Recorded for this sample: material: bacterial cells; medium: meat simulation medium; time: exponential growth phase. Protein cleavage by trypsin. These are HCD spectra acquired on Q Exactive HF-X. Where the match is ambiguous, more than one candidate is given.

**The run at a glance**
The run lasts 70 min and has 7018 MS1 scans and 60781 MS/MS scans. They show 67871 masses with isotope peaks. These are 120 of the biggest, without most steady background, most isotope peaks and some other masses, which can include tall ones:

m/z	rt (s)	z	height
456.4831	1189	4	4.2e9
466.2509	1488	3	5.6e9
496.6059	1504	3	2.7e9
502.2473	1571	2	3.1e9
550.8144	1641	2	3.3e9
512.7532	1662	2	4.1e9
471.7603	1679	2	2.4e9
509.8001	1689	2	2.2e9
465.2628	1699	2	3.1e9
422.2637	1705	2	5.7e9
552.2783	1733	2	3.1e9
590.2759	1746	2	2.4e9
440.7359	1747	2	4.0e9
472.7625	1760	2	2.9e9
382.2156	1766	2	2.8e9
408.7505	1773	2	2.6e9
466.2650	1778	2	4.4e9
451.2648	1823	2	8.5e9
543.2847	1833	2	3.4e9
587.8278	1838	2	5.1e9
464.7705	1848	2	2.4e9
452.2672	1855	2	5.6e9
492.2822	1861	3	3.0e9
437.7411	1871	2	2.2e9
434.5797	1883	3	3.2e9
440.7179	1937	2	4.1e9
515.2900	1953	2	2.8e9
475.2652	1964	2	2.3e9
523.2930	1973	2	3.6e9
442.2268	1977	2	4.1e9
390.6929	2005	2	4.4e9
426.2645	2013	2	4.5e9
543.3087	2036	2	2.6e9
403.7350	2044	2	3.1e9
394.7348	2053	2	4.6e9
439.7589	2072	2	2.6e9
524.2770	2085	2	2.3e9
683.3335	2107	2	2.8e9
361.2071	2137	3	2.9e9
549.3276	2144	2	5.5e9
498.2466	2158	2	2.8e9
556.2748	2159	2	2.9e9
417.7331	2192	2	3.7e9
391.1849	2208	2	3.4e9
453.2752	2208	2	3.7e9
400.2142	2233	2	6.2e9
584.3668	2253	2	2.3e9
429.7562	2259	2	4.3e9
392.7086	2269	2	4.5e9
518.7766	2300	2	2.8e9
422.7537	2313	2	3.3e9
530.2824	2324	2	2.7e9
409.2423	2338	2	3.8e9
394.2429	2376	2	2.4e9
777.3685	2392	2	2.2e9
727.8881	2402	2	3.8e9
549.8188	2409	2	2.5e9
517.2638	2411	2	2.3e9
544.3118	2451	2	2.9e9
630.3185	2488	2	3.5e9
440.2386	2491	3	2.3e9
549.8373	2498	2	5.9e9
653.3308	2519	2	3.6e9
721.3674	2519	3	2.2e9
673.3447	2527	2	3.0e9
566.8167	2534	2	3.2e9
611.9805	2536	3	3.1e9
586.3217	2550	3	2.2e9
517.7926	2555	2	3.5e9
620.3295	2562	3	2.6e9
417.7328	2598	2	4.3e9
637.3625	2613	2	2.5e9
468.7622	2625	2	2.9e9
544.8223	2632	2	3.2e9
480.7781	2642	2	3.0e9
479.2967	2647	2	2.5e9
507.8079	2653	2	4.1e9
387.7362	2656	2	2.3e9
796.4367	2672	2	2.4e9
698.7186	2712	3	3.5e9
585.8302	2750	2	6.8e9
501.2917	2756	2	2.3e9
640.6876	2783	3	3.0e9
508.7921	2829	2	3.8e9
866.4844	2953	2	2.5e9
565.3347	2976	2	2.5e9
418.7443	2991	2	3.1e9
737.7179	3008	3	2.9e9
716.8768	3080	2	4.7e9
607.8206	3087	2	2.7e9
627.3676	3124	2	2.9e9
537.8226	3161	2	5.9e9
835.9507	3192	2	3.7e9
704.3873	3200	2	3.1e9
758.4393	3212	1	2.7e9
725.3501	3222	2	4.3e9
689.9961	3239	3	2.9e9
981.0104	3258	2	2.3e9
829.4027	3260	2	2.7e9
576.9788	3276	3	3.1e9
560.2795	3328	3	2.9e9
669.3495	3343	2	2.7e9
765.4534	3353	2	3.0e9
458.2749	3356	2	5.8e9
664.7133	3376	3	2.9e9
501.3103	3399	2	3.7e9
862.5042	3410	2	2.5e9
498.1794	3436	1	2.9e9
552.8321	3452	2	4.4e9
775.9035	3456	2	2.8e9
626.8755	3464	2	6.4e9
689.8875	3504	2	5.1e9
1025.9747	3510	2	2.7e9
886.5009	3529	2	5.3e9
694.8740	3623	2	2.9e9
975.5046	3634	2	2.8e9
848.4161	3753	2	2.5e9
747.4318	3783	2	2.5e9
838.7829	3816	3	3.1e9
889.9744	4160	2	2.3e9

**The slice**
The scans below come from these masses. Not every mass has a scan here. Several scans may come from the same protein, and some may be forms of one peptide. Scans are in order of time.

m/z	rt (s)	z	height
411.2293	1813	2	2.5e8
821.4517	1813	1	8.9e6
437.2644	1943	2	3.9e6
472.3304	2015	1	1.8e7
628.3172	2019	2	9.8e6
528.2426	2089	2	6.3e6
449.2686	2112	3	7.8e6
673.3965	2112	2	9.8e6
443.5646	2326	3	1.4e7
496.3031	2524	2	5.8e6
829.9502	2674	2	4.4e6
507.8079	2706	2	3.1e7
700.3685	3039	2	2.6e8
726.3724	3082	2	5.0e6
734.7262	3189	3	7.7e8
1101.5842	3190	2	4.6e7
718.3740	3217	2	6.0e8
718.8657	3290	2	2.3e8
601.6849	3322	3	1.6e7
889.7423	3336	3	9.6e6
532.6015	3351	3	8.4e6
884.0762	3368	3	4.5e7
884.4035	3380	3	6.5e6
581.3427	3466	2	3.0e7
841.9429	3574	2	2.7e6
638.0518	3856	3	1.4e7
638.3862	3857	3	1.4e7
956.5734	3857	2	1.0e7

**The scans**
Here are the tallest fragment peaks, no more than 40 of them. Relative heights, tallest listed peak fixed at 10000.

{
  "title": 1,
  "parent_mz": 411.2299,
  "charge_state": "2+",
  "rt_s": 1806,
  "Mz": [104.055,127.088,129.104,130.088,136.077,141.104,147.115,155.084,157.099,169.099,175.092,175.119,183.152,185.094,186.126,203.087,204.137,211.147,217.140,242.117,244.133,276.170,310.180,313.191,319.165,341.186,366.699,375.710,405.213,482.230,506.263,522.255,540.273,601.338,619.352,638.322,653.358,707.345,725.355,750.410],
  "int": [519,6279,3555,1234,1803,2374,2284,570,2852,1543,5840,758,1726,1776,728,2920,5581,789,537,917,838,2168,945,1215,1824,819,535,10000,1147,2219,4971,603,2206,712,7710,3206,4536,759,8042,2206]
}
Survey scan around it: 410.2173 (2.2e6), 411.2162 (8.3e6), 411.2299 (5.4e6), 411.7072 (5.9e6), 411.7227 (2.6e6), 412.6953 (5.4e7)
What it could be:
1. APLETYK, probability 99%
Protein: Glucose-6-phosphate 1-dehydrogenase (zwf, A0AB35FZT4)
Fragment assignments: 375.710 is y6++, 653.358 is y5, 129.104 is y1-H2O, 141.104 is a2, 147.115 is y1, 540.273 is y4, 750.410 is y6, 136.077 is immonium Y, 169.099 is b2, 130.088 is y1-NH3, 310.180 is y2

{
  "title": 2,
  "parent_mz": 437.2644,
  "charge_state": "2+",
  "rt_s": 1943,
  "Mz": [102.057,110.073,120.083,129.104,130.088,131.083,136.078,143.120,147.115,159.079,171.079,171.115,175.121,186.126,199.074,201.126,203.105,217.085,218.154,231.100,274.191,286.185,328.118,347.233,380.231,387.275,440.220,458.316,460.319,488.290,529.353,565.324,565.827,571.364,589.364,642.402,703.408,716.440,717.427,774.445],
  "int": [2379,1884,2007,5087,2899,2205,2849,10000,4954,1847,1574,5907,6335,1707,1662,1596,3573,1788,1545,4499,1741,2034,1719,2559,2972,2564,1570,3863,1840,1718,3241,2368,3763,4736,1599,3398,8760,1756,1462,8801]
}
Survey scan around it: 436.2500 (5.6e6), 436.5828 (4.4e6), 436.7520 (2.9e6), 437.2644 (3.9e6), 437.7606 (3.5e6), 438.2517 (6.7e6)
What it could be:
1. VANELTVK, probability 90%
Protein: Hypoxanthine phosphoribosyltransferase (hpt, A0AB35FZI5)
Fragment assignments: 143.120 is a2, 774.445 is y7, 703.408 is y6, 171.115 is b2, 129.104 is y1-H2O, 147.115 is y1, 130.088 is y1-NH3, 347.233 is y3, 102.057 is immonium E, 460.319 is y4, 589.364 is y5

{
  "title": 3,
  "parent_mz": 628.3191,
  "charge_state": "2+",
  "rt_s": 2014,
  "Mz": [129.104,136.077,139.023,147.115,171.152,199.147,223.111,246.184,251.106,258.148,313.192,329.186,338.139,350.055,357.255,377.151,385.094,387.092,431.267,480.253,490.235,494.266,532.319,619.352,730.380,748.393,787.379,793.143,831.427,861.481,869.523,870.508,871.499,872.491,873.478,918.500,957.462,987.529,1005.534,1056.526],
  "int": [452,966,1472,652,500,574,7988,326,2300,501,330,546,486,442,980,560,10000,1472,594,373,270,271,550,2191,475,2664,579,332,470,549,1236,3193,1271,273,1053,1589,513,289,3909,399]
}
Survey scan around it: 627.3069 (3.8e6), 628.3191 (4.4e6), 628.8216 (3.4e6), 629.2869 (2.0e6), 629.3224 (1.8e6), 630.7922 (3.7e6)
What it could be:
1. SYSGLESTGQVK, probability 50%
2. SYSGIESTGQVK, probability 50%
Protein: Hypoxanthine phosphoribosyltransferase (hpt, A0AB35FZI5)
Fragment assignments (top candidate): 223.111 is a2, 1005.534 is y10, 748.393 is y7, 251.106 is b2, 619.352 is y6, 918.500 is y9, 136.077 is immonium Y, 147.115 is y1, 431.267 is y4, 377.151 is b4-H2O, 532.319 is y5, 861.481 is y8, 258.148 is internal SGL, 338.139 is b3, 730.380 is y7-H2O, 129.104 is y1-H2O, 246.184 is y2, 987.529 is y10-H2O, 494.266 is y10-H2O++, 490.235 is b5-H2O

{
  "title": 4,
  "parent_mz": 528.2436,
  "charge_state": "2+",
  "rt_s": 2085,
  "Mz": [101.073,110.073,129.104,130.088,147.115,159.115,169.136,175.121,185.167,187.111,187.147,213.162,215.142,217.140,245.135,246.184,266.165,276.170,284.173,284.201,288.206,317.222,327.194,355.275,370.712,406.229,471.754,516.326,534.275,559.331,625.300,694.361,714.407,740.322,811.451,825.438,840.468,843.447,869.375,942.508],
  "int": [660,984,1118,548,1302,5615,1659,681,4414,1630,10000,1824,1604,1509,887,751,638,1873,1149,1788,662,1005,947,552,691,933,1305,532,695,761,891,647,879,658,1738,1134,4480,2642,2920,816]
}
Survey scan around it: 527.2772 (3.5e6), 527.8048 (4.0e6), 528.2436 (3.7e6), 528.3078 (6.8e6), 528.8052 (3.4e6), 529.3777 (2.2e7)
What it could be:
1. SVEDSFN[Deamidated]TR, probability 95%
Protein: Glucose-6-phosphate 1-dehydrogenase (zwf, A0AB35FZT4)
Fragment assignments: 159.115 is a2, 869.375 is y7, 276.170 is y2, 187.111 is b2, 625.300 is y5, 175.121 is y1, 740.322 is y6

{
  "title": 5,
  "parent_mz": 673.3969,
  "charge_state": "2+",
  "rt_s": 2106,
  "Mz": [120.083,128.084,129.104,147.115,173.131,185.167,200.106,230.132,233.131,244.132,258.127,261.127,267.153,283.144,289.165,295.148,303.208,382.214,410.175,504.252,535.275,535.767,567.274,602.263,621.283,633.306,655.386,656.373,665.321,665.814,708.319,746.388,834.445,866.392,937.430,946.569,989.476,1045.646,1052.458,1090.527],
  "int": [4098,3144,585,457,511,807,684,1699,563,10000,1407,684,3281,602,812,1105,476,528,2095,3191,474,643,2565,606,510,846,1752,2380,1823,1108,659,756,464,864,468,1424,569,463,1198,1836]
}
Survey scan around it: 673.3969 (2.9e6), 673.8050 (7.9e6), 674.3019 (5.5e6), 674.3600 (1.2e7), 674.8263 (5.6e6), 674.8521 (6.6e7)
What it could be:
1. GAATVTTVALADKK, probability 90%
Protein: Hypoxanthine phosphoribosyltransferase (hpt, A0AB35FZI5)
Fragment assignments: 946.569 is y9, 200.106 is b3, 283.144 is b4-H2O, 129.104 is y1-H2O, 382.214 is b5-H2O, 1045.646 is y10, 147.115 is y1

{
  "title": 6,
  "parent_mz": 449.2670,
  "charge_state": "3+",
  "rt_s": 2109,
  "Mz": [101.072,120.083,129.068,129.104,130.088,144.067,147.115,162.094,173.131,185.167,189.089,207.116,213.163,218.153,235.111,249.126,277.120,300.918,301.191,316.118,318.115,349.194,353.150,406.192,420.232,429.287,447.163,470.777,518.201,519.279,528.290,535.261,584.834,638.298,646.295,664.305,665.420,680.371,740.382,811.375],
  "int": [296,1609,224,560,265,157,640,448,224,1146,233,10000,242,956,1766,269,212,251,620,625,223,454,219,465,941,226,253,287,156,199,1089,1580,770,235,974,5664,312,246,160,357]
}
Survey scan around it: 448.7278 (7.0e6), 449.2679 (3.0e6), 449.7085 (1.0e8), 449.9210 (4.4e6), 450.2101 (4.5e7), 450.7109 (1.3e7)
What it could be:
1. GAATVTTVALADKK, probability 45%
Protein: Hypoxanthine phosphoribosyltransferase (hpt, A0AB35FZI5), if the peptide is right
Fragment assignments: 147.115 is y1, 101.072 is a2, 130.088 is y1-NH3, 129.068 is b2

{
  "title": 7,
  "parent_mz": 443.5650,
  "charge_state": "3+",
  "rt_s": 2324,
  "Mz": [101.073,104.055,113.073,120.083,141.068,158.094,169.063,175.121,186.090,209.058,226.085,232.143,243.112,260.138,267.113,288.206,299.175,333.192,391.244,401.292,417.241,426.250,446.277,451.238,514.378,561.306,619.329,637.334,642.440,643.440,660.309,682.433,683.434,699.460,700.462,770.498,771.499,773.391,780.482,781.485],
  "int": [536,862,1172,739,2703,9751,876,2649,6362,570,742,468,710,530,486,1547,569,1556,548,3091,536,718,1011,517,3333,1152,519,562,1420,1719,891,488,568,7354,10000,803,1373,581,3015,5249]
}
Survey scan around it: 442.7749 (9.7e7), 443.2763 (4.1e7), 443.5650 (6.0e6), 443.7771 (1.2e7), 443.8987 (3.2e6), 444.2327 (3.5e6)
What it could be:
1. VVHDVSMDLTGR, probability 99%
Protein: Hypoxanthine phosphoribosyltransferase (hpt, A0AB35FZI5)
Fragment assignments: 158.094 is y1-NH3, 175.121 is y1, 333.192 is y3, 561.306 is y5, 446.277 is y4, 104.055 is immonium M, 637.334 is b6, 619.329 is b6-H2O, 451.238 is b4, 232.143 is y2
Probably mixed in: NAGQIILR, charge 2, m/z 442.78; its peaks: 186.090 is b2, 243.112 is b3, 288.206 is y2, 401.292 is y3, 514.378 is y4, 642.440 is y5, 699.460 is y6, 770.498 is y7

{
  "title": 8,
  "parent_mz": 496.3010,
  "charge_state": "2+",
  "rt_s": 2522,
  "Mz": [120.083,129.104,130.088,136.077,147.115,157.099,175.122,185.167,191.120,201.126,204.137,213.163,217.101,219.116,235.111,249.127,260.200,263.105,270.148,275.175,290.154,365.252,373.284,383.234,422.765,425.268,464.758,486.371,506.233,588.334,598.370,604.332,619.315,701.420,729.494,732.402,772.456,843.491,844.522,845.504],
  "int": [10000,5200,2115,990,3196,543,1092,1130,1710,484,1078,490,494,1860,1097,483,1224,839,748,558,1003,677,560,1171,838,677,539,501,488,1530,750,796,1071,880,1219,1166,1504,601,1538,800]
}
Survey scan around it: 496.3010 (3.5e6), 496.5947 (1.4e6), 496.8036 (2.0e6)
What it could be:
1. FDKLDLIK, probability 95%
Protein: Hypoxanthine phosphoribosyltransferase (hpt, A0AB35FZI5)
Fragment assignments: 120.083 is immonium F, 129.104 is y1-H2O, 147.115 is y1, 130.088 is y1-NH3, 844.522 is y7, 260.200 is y2, 729.494 is y6, 732.402 is b6, 235.111 is a2, 619.315 is b5, 263.105 is b2, 422.765 is y7++, 365.252 is y6++, 373.284 is y3

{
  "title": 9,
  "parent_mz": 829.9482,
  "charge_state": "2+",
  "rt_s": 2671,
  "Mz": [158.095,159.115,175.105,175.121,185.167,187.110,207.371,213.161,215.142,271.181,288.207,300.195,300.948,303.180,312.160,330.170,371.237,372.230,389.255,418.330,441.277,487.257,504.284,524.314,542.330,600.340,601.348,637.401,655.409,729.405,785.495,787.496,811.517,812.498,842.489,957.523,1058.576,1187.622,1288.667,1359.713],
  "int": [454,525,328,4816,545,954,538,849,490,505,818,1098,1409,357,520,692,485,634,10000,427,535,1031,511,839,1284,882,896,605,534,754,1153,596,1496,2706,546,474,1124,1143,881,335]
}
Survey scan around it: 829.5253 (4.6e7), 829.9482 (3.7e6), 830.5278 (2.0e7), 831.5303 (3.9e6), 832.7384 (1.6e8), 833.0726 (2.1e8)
What it could be:
1. SVLATETDIQAQVQR, probability 99%
Protein: Hypoxanthine phosphoribosyltransferase (hpt, A0AB35FZI5)
Fragment assignments: 175.121 is y1, 1187.622 is y10, 1058.576 is y9, 300.195 is b3, 187.110 is b2, 601.348 is y5, 1288.667 is y11, 729.405 is y6, 330.170 is internal TDI, 842.489 is y7, 159.115 is a2, 312.160 is internal TDI-H2O, 371.237 is b4, 957.523 is y8, 158.095 is y1-NH3, 303.180 is y2, 1359.713 is y12

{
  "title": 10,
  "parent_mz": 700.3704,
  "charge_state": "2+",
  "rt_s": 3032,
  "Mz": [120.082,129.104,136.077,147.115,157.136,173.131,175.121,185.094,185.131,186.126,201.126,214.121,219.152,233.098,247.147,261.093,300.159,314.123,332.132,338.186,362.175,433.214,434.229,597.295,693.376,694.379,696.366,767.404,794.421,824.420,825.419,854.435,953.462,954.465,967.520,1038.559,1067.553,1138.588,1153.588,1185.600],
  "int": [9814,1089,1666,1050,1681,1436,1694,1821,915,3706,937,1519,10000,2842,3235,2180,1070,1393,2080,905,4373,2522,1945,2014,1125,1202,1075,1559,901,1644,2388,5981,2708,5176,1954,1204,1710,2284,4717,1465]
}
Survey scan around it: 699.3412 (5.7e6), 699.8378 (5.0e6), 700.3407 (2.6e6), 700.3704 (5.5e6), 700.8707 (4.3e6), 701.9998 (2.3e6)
What it could be:
1. FVDAISAVYTADK, probability 99%
Protein: Glucose-6-phosphate 1-dehydrogenase (zwf, A0AB35FZT4)
Fragment assignments: 219.152 is a2, 120.082 is immonium F, 854.435 is y8, 1153.588 is y11, 362.175 is b3, 247.147 is b2, 433.214 is b4, 1138.588 is b11, 597.295 is y5, 967.520 is y9, 434.229 is y4, 1067.553 is b10, 157.136 is internal AI-CO, 136.077 is immonium Y, 767.404 is y7, 173.131 is internal IS-CO, 1038.559 is y10, 129.104 is y1-H2O, 696.366 is y6, 300.159 is internal DAI, 147.115 is y1, 201.126 is internal IS, 185.131 is internal AI
Probably mixed in: EMAIEMQNLYR, charge 2, m/z 699.34; its peaks: 175.121 is y1, 261.093 is b2, 332.132 is b3, 338.186 is y2, 693.376 is y5, 824.420 is y6, 953.462 is y7

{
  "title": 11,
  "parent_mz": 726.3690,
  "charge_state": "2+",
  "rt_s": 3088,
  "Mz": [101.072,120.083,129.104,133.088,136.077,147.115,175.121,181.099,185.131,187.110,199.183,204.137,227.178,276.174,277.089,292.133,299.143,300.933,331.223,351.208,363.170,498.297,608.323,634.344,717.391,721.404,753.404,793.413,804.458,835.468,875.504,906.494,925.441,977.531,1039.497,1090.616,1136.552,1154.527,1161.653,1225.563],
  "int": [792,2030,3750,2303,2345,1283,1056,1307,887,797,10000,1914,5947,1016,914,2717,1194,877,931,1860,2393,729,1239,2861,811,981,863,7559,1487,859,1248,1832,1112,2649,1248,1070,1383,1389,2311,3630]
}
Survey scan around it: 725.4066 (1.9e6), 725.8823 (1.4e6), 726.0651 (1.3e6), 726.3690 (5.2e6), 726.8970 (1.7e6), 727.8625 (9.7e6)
What it could be:
1. LLADNGDTW[Oxidation]VFKG, probability 70%
Protein: Glucose-6-phosphate 1-dehydrogenase (zwf, A0AB35FZT4), if the peptide is right
Fragment assignments: 199.183 is a2, 227.178 is b2, 1225.563 is y11, 120.083 is immonium F, 204.137 is y2, 351.208 is y3, 1154.527 is y10, 1039.497 is y9, 753.404 is y6, 187.110 is y2-NH3

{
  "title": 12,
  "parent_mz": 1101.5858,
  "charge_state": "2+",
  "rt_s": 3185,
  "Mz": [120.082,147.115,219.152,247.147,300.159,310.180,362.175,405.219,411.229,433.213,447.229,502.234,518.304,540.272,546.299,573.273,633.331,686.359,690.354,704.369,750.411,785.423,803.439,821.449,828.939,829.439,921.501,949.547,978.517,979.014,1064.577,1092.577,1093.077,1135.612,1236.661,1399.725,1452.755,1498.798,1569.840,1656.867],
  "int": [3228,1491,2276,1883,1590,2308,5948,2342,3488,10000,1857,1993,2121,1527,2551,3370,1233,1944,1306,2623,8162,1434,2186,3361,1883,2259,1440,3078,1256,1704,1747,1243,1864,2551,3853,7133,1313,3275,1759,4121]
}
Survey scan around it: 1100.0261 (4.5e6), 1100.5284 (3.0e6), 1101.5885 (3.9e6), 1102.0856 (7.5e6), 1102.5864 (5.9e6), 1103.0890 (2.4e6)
Against scan 10, this peptide measures about 802.43 Da heavier. Recurring here: scan 10's b2, b3, b4 and y1. Moved by the same mass: scan 10's y4 to 1236.661 (y11 here), y5 to 1399.725 (y12 here), y6 to 1498.798 (y13 here), y7 to 1569.840 (y14 here), y8 to 1656.867 (y15 here).
What it could be:
1. FVDAISAVYTADKAPLETYK, probability 99%
Protein: Glucose-6-phosphate 1-dehydrogenase (zwf, A0AB35FZT4)
Fragment assignments: 433.213 is b4, 750.411 is y6, 1399.725 is y12, 362.175 is b3, 1656.867 is y15, 1236.661 is y11, 411.229 is y3, 821.449 is y7, 1498.798 is y13, 120.082 is immonium F, 949.547 is y8, 704.369 is b7, 546.299 is b5, 1135.612 is y10, 405.219 is a4, 310.180 is y2, 219.152 is a2, 829.439 is y15++ isotope, 803.439 is b8, 518.304 is a5, 686.359 is b7-H2O, 247.147 is b2, 828.939 is y15++, 1093.077 is p-NH3++, 1569.840 is y14, 1064.577 is y9, 979.014 is y18++ isotope, 300.159 is internal DAI, 540.272 is y4, 147.115 is y1, 785.423 is y14++, 1452.755 is b14, 978.517 is y18++, 1092.577 is p-H2O++, 633.331 is b6

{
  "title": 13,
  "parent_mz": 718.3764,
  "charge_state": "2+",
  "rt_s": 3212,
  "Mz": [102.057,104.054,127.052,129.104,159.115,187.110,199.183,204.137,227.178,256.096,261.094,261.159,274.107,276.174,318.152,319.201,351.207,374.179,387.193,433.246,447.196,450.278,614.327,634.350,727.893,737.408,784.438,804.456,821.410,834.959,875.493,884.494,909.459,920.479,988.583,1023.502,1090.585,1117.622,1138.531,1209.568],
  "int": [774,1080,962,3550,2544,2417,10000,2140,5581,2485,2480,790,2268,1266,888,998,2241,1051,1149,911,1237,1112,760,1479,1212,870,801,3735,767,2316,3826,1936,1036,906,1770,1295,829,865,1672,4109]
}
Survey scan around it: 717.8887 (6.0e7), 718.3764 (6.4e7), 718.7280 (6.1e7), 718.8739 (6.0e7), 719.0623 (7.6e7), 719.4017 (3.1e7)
What it could be:
1. LLADNGDTWVFKG, probability 99%
Protein: Glucose-6-phosphate 1-dehydrogenase (zwf, A0AB35FZT4)
Fragment assignments: 199.183 is a2, 227.178 is b2, 1209.568 is y11, 256.096 is internal GDT-H2O, 187.110 is y2-NH3, 274.107 is internal GDT, 351.207 is y3, 204.137 is y2, 1138.531 is y10, 1023.502 is y9, 276.174 is internal FK, 450.278 is y4, 909.459 is y8, 433.246 is y4-NH3, 737.408 is y6
Probably mixed in: SVMELAGITDVTAK, charge 2, m/z 717.89; its peaks: 318.152 is b3, 319.201 is y3, 447.196 is b4, 634.350 is y6, 804.456 is y8, 875.493 is y9, 988.583 is y10, 1117.622 is y11

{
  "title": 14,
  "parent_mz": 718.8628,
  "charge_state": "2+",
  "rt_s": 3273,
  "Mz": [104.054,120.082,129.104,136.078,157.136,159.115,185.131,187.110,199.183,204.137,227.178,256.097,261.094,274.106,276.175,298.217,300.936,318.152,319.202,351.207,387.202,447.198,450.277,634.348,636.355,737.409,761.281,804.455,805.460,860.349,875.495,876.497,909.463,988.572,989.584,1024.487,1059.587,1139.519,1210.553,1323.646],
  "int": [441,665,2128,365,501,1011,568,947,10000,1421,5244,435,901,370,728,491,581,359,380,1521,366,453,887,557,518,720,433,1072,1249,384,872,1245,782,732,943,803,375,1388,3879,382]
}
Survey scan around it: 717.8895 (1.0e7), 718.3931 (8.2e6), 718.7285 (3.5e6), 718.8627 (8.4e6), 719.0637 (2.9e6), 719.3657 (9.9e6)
Against scan 13, this peptide measures about 0.97 Da heavier. Shared peaks include that scan's b2, y2, y3, y4, y6 and y8. Moved by the same mass: that scan's y9 to 1024.487, y10 to 1139.519, y11 to 1210.553.
What it could be:
1. LLADN[Deamidated]GDTWVFKG, probability 99%
Protein: Glucose-6-phosphate 1-dehydrogenase (zwf, A0AB35FZT4)
Fragment assignments: 199.183 is a2, 227.178 is b2, 1210.553 is y11, 351.207 is y3, 204.137 is y2, 1139.519 is y10, 187.110 is y2-NH3, 450.277 is y4, 1024.487 is y9, 909.463 is y8, 276.175 is internal FK, 737.409 is y6, 120.082 is immonium F, 185.131 is internal LA, 636.355 is y5, 157.136 is internal LA-CO, 298.217 is b3, 256.097 is internal GDT-H2O, 1323.646 is y12, 274.106 is internal GDT

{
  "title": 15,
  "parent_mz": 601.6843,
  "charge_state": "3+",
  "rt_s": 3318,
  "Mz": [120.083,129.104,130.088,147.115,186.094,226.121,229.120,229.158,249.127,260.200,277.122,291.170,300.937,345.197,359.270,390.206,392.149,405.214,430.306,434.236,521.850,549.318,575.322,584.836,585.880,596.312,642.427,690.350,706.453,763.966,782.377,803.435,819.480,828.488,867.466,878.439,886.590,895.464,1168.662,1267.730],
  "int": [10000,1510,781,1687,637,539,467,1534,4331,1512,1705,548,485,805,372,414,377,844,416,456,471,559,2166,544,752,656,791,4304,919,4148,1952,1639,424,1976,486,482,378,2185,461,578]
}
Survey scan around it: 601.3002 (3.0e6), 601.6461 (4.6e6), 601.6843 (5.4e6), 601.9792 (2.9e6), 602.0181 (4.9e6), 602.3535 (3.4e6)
What it could be:
1. FEDQLQRPVFIAVLK, probability 99%
Protein: Hypoxanthine phosphoribosyltransferase (hpt, A0AB35FZI5)
Fragment assignments: 120.083 is immonium F, 249.127 is a2, 763.966 is y13++, 828.488 is y14++, 277.122 is b2, 147.115 is y1, 260.200 is y2, 129.104 is y1-H2O, 706.453 is y12++, 642.427 is y11++, 130.088 is y1-NH3, 585.880 is y10++, 521.850 is y9++, 819.480 is y14-H2O++, 430.306 is y4, 886.590 is y8, 392.149 is b3, 359.270 is y3

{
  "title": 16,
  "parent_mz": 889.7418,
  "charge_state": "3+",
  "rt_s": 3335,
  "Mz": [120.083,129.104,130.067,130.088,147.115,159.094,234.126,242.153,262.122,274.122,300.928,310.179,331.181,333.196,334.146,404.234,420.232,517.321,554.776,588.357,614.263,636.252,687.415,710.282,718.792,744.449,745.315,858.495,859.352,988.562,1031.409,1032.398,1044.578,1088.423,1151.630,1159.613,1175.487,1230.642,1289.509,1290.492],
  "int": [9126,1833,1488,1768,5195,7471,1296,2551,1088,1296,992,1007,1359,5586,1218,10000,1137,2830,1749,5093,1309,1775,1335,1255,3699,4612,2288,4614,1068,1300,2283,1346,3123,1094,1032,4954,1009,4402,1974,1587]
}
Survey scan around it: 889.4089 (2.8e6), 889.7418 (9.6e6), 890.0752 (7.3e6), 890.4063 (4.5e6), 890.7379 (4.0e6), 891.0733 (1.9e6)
What it could be:
1. M[Oxidation]IHDTMNGDGSNFADWNGVAIAWK at M+1, probability 80%
2. MIHDTM[Oxidation]NGDGSNFADWNGVAIAWK at M+1, probability 15%
Protein: Glucose-6-phosphate 1-dehydrogenase (zwf, A0AB35FZT4)
Fragment assignments (top candidate): 404.234 is y3, 120.083 is immonium F, 159.094 is immonium W, 333.196 is y2, 147.115 is y1, 588.357 is y5, 1159.613 is y10, 858.495 is y8, 744.449 is y7, 1230.642 is y11, 718.792 is b13++, 1044.578 is y9, 517.321 is y4, 745.315 is b6, 1031.409 is b9, 1289.509 is b12, 129.104 is y1-H2O, 636.252 is b12-H2O++, 130.088 is y1-NH3, 614.263 is b5, 234.126 is internal NF-CO, 710.282 is b13-NH3++, 334.146 is internal FAD, 1088.423 is b10, 262.122 is internal NF, 859.352 is b7

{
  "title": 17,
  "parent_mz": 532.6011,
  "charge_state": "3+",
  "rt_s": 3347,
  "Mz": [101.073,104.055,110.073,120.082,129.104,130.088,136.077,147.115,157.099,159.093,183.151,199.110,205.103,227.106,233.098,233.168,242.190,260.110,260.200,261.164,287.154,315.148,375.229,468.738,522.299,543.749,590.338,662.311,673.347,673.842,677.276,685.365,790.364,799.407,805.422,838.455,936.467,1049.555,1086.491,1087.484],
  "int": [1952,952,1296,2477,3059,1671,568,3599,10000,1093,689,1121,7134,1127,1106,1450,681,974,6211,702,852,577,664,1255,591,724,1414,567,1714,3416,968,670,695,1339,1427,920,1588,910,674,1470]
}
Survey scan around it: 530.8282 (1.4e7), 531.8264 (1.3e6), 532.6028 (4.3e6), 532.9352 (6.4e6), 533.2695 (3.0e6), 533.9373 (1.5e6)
What it could be:
1. TMQWLHNYFDLK, probability 99%
Protein: Hypoxanthine phosphoribosyltransferase (hpt, A0AB35FZI5)
Fragment assignments: 205.103 is a2, 260.200 is y2, 147.115 is y1, 673.842 is y10-NH3++, 129.104 is y1-H2O, 120.082 is immonium F, 101.073 is immonium Q, 673.347 is y10-H2O++, 130.088 is y1-NH3, 936.467 is y7, 799.407 is y6, 110.073 is immonium H, 468.738 is y7++, 233.098 is b2, 159.093 is immonium W, 260.110 is internal MQ, 104.055 is immonium M, 1049.555 is y8, 287.154 is internal QW-CO, 242.190 is y2-H2O, 685.365 is y5, 375.229 is y3, 522.299 is y4, 315.148 is internal QW, 136.077 is immonium Y

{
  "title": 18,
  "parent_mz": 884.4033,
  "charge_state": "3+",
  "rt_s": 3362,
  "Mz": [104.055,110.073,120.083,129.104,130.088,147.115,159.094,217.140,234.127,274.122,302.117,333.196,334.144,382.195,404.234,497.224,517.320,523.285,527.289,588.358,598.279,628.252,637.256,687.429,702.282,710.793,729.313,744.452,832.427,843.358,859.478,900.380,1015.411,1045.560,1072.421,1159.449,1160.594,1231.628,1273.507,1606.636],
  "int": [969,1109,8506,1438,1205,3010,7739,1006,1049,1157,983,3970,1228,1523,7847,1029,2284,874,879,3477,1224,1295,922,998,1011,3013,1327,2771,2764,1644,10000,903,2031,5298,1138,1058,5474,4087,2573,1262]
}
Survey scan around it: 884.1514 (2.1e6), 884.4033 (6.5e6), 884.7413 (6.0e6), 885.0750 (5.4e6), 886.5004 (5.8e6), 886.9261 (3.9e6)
What it could be:
1. MIHDTMNGDGSNFADWN[Deamidated]GVAIAWK, probability 99%
Protein: Glucose-6-phosphate 1-dehydrogenase (zwf, A0AB35FZT4)
Fragment assignments: 859.478 is y8, 120.083 is immonium F, 404.234 is y3, 159.094 is immonium W, 1160.594 is y10, 1045.560 is y9, 1231.628 is y11, 333.196 is y2, 588.358 is y5, 710.793 is b13++, 147.115 is y1, 744.452 is y7, 1273.507 is b12, 517.320 is y4, 1015.411 is b9, 843.358 is b7, 382.195 is b3, 129.104 is y1-H2O, 729.313 is b6, 628.252 is b12-H2O++, 1606.636 is b15, 334.144 is internal FAD, 598.279 is b5, 130.088 is y1-NH3, 274.122 is internal DW-CO, 1072.421 is b10, 110.073 is immonium H, 497.224 is b4, 702.282 is b13-NH3++, 217.140 is a2, 687.429 is y6, 302.117 is internal DW, 104.055 is immonium M, 637.256 is b12++, 900.380 is b8, 523.285 is y9++

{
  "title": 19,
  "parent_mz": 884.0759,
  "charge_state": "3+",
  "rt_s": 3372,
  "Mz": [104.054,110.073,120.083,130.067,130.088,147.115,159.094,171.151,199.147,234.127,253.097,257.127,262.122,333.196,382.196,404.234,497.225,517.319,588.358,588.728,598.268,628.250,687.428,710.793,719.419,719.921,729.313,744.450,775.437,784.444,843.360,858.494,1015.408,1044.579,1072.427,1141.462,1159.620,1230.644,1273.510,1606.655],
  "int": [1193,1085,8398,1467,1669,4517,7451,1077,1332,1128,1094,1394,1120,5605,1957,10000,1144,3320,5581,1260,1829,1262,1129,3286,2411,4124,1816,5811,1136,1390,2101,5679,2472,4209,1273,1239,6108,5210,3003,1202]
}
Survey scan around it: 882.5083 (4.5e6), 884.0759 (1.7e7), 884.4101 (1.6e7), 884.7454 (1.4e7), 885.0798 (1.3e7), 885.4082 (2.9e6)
Relative to scan 18, this peptide measures about 0.98 Da lighter. Shared peaks include that scan's b15, y1, y2, y3, y4, y5, y6 and y7. Moved by the same mass: that scan's y8 to 858.494, y9 to 1044.579, y11 to 1230.644.
What it could be:
1. MIHDTMNGDGSNFADWNGVAIAWK, probability 99%
Protein: Glucose-6-phosphate 1-dehydrogenase (zwf, A0AB35FZT4)
Fragment assignments: 404.234 is y3, 120.083 is immonium F, 159.094 is immonium W, 744.450 is y7, 858.494 is y8, 333.196 is y2, 588.358 is y5, 1230.644 is y11, 147.115 is y1, 1044.579 is y9, 517.319 is y4, 710.793 is b13++, 1273.510 is b12, 1015.408 is b9, 843.360 is b7, 382.196 is b3, 598.268 is b5, 729.313 is b6, 130.088 is y1-NH3, 1072.427 is b10, 628.250 is b12-H2O++, 1141.462 is b11-H2O, 1606.655 is b15, 104.054 is immonium M, 497.225 is b4, 687.428 is y6, 234.127 is internal NF-CO, 262.122 is internal NF, 253.097 is internal HD, 110.073 is immonium H

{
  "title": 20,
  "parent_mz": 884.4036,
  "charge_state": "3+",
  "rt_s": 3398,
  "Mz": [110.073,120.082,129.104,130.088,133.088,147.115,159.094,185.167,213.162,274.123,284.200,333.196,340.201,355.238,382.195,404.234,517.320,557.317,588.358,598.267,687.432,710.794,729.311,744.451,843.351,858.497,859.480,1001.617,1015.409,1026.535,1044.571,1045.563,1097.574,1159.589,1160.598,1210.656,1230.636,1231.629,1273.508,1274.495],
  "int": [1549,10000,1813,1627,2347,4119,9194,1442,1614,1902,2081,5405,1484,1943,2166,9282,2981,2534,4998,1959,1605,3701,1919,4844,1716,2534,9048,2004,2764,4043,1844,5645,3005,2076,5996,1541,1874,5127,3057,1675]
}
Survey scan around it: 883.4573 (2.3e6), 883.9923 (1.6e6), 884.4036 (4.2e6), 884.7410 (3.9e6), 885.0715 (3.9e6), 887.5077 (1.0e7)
Same precursor as scan 18. Shared peaks include that scan's y4, y5, y6, y7, y8, y9, y10 and y11.
What it could be:
1. MIHDTMNGDGSNFADWN[Deamidated]GVAIAWK, probability 98%
Protein: Glucose-6-phosphate 1-dehydrogenase (zwf, A0AB35FZT4)
Fragment assignments: 120.082 is immonium F, 404.234 is y3, 159.094 is immonium W, 859.480 is y8, 1160.598 is y10, 1045.563 is y9, 333.196 is y2, 1231.629 is y11, 588.358 is y5, 744.451 is y7, 147.115 is y1, 710.794 is b13++, 1273.508 is b12, 517.320 is y4, 1015.409 is b9, 382.195 is b3, 284.200 is internal VAI, 598.267 is b5, 355.238 is internal VAIA, 729.311 is b6, 129.104 is y1-H2O, 843.351 is b7, 130.088 is y1-NH3, 687.432 is y6, 110.073 is immonium H

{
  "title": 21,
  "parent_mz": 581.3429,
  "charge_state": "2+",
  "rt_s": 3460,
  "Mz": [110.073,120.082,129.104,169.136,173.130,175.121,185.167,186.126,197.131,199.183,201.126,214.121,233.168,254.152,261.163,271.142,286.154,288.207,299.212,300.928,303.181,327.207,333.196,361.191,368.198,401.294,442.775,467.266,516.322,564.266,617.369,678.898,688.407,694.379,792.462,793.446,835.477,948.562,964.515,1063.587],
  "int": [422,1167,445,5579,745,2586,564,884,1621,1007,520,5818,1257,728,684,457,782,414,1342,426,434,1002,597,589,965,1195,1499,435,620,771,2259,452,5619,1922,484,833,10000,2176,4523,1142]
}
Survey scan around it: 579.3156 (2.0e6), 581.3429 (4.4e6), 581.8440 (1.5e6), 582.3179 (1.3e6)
What it could be:
1. GGVIFATDLLR, probability 99%
Protein: Hypoxanthine phosphoribosyltransferase (hpt, A0AB35FZI5)
Fragment assignments: 835.477 is y7, 214.121 is b3, 688.407 is y6, 175.121 is y1, 617.369 is y5, 948.562 is y8, 299.212 is a4, 233.168 is internal IF-CO, 401.294 is y3, 120.082 is immonium F, 327.207 is b4, 186.126 is a3, 261.163 is internal IF, 516.322 is y4, 288.207 is y2

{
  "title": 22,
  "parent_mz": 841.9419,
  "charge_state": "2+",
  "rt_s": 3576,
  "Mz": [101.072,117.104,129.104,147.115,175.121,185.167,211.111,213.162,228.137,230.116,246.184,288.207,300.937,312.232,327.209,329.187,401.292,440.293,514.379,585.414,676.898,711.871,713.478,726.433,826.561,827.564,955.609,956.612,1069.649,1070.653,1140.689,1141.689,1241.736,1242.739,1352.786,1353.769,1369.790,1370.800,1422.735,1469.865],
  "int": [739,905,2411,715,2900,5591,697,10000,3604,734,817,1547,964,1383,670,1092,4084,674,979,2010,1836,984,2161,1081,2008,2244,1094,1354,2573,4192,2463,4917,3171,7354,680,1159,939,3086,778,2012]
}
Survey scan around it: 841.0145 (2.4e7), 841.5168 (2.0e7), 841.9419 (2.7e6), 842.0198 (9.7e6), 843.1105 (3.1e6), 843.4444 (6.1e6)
What it could be:
1. KMPLDVDFDFIDVK at M+1, probability 35%
Protein: Hypoxanthine phosphoribosyltransferase (hpt, A0AB35FZI5), if the peptide is right
Fragment assignments: 129.104 is y1-H2O, 711.871 is y12++, 246.184 is y2, 1422.735 is y12, 147.115 is y1

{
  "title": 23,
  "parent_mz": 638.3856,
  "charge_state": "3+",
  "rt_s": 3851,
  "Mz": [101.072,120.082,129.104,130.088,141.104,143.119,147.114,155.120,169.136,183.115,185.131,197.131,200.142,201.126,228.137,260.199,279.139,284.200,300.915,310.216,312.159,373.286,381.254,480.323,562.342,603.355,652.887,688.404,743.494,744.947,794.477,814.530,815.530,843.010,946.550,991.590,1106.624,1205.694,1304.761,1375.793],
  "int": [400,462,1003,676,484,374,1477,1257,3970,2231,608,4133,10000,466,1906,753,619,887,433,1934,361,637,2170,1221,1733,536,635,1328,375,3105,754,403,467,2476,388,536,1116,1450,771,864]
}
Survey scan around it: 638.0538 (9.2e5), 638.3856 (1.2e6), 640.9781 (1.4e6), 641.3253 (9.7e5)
What it could be:
1. NLPVIAVVDFDKLDLIK at M+1, probability 99%
Protein: Hypoxanthine phosphoribosyltransferase (hpt, A0AB35FZI5)
Fragment assignments: 200.142 is a2, 197.131 is internal PV, 169.136 is internal PV-CO, 744.947 is y13++, 843.010 is y15++, 381.254 is internal PVIA, 310.216 is internal LPV, 228.137 is b2, 562.342 is y15+++, 147.114 is y1, 1205.694 is y10, 688.404 is y12++, 480.323 is internal PVIAV, 1106.624 is y9, 129.104 is y1-H2O, 284.200 is internal VIA, 1375.793 is y12, 1304.761 is y11, 794.477 is y14++, 260.199 is y2, 130.088 is y1-NH3, 373.286 is y3, 652.887 is y11++, 185.131 is internal IA, 603.355 is y10++, 991.590 is y8, 120.082 is immonium F

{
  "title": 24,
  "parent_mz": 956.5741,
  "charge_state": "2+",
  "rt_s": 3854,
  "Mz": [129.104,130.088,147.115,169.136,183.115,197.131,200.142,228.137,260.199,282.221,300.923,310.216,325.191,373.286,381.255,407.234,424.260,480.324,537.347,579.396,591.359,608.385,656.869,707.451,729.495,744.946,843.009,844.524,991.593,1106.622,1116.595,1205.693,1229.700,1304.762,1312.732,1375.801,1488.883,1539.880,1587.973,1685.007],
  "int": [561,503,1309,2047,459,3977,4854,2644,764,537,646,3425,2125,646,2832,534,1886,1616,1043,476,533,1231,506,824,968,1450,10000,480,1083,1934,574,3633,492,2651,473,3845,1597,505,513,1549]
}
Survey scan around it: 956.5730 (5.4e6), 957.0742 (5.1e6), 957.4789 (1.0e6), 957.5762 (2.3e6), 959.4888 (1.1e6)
Relative to scan 8, the neutral mass is about 920.55 Da heavier. The peaks in common include that scan's y1, y2, y3, y6 and y7.
What it could be:
1. NLPVIAVVDFDKLDLIK, probability 99%
Protein: Hypoxanthine phosphoribosyltransferase (hpt, A0AB35FZI5)
Fragment assignments: 843.009 is y15++, 200.142 is a2, 197.131 is internal PV, 1375.801 is y12, 1205.693 is y10, 310.216 is internal LPV, 381.255 is internal PVIA, 1304.762 is y11, 228.137 is b2, 325.191 is b3, 169.136 is internal PV-CO, 1106.622 is y9, 424.260 is b4, 480.324 is internal PVIAV, 1488.883 is y13, 1685.007 is y15, 744.946 is y13++, 147.115 is y1, 608.385 is b6, 991.593 is y8, 537.347 is b5, 729.495 is y6, 707.451 is b7, 260.199 is y2, 373.286 is y3, 129.104 is y1-H2O, 407.234 is b4-NH3, 591.359 is b6-NH3, 130.088 is y1-NH3, 844.524 is y7, 579.396 is internal PVIAVV

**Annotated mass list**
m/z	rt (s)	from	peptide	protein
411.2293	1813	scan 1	APLETYK	zwf
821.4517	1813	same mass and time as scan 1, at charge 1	APLETYK	zwf
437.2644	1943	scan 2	VANELTVK	hpt
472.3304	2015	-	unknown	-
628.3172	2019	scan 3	SYSGLESTGQVK (I or L uncertain)	hpt
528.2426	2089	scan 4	SVEDSFN[Deamidated]TR	zwf
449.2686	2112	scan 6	GAATVTTVALADKK (only a guess)	hpt, if the peptide is right
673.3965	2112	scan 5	GAATVTTVALADKK	hpt
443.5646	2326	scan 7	VVHDVSMDLTGR	hpt
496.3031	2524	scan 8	FDKLDLIK	hpt
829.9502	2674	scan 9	SVLATETDIQAQVQR	hpt
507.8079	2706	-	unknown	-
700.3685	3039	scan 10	FVDAISAVYTADK	zwf
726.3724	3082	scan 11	LLADNGDTW[Oxidation]VFKG (uncertain)	zwf, if the peptide is right
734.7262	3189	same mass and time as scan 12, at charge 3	FVDAISAVYTADKAPLETYK	zwf
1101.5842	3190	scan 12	FVDAISAVYTADKAPLETYK	zwf
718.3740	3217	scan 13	LLADNGDTWVFKG	zwf
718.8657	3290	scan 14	LLADN[Deamidated]GDTWVFKG	zwf
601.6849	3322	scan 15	FEDQLQRPVFIAVLK	hpt
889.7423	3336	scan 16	M[Oxidation]IHDTMNGDGSNFADWNGVAIAWK at M+1 (site uncertain)	zwf
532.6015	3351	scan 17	TMQWLHNYFDLK	hpt
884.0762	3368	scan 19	MIHDTMNGDGSNFADWNGVAIAWK	zwf
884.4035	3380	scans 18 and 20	MIHDTMNGDGSNFADWN[Deamidated]GVAIAWK	zwf
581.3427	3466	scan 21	GGVIFATDLLR	hpt
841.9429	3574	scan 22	KMPLDVDFDFIDVK at M+1 (only a guess)	hpt, if the peptide is right
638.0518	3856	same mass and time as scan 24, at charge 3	NLPVIAVVDFDKLDLIK	hpt
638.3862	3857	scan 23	NLPVIAVVDFDKLDLIK at M+1	hpt
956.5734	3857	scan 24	NLPVIAVVDFDKLDLIK	hpt

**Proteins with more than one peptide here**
- Scans 1, 4, 10, 12, 13, 14, 16, 18, 19 and 20: 6 peptides of Glucose-6-phosphate 1-dehydrogenase (zwf, A0AB35FZT4). These scans cover residues 388-396, 419-462 and 474-486 of its 486 residues. Scan 11 may belong here too.
- Scans 2, 3, 5, 7, 8, 9, 15, 17, 21, 23 and 24: 10 peptides of Hypoxanthine phosphoribosyltransferase (hpt, A0AB35FZI5). These scans cover residues 12-60, 75-98, 112-137 and 171-187 of its 187 residues. Scans 6 and 22 may belong here too.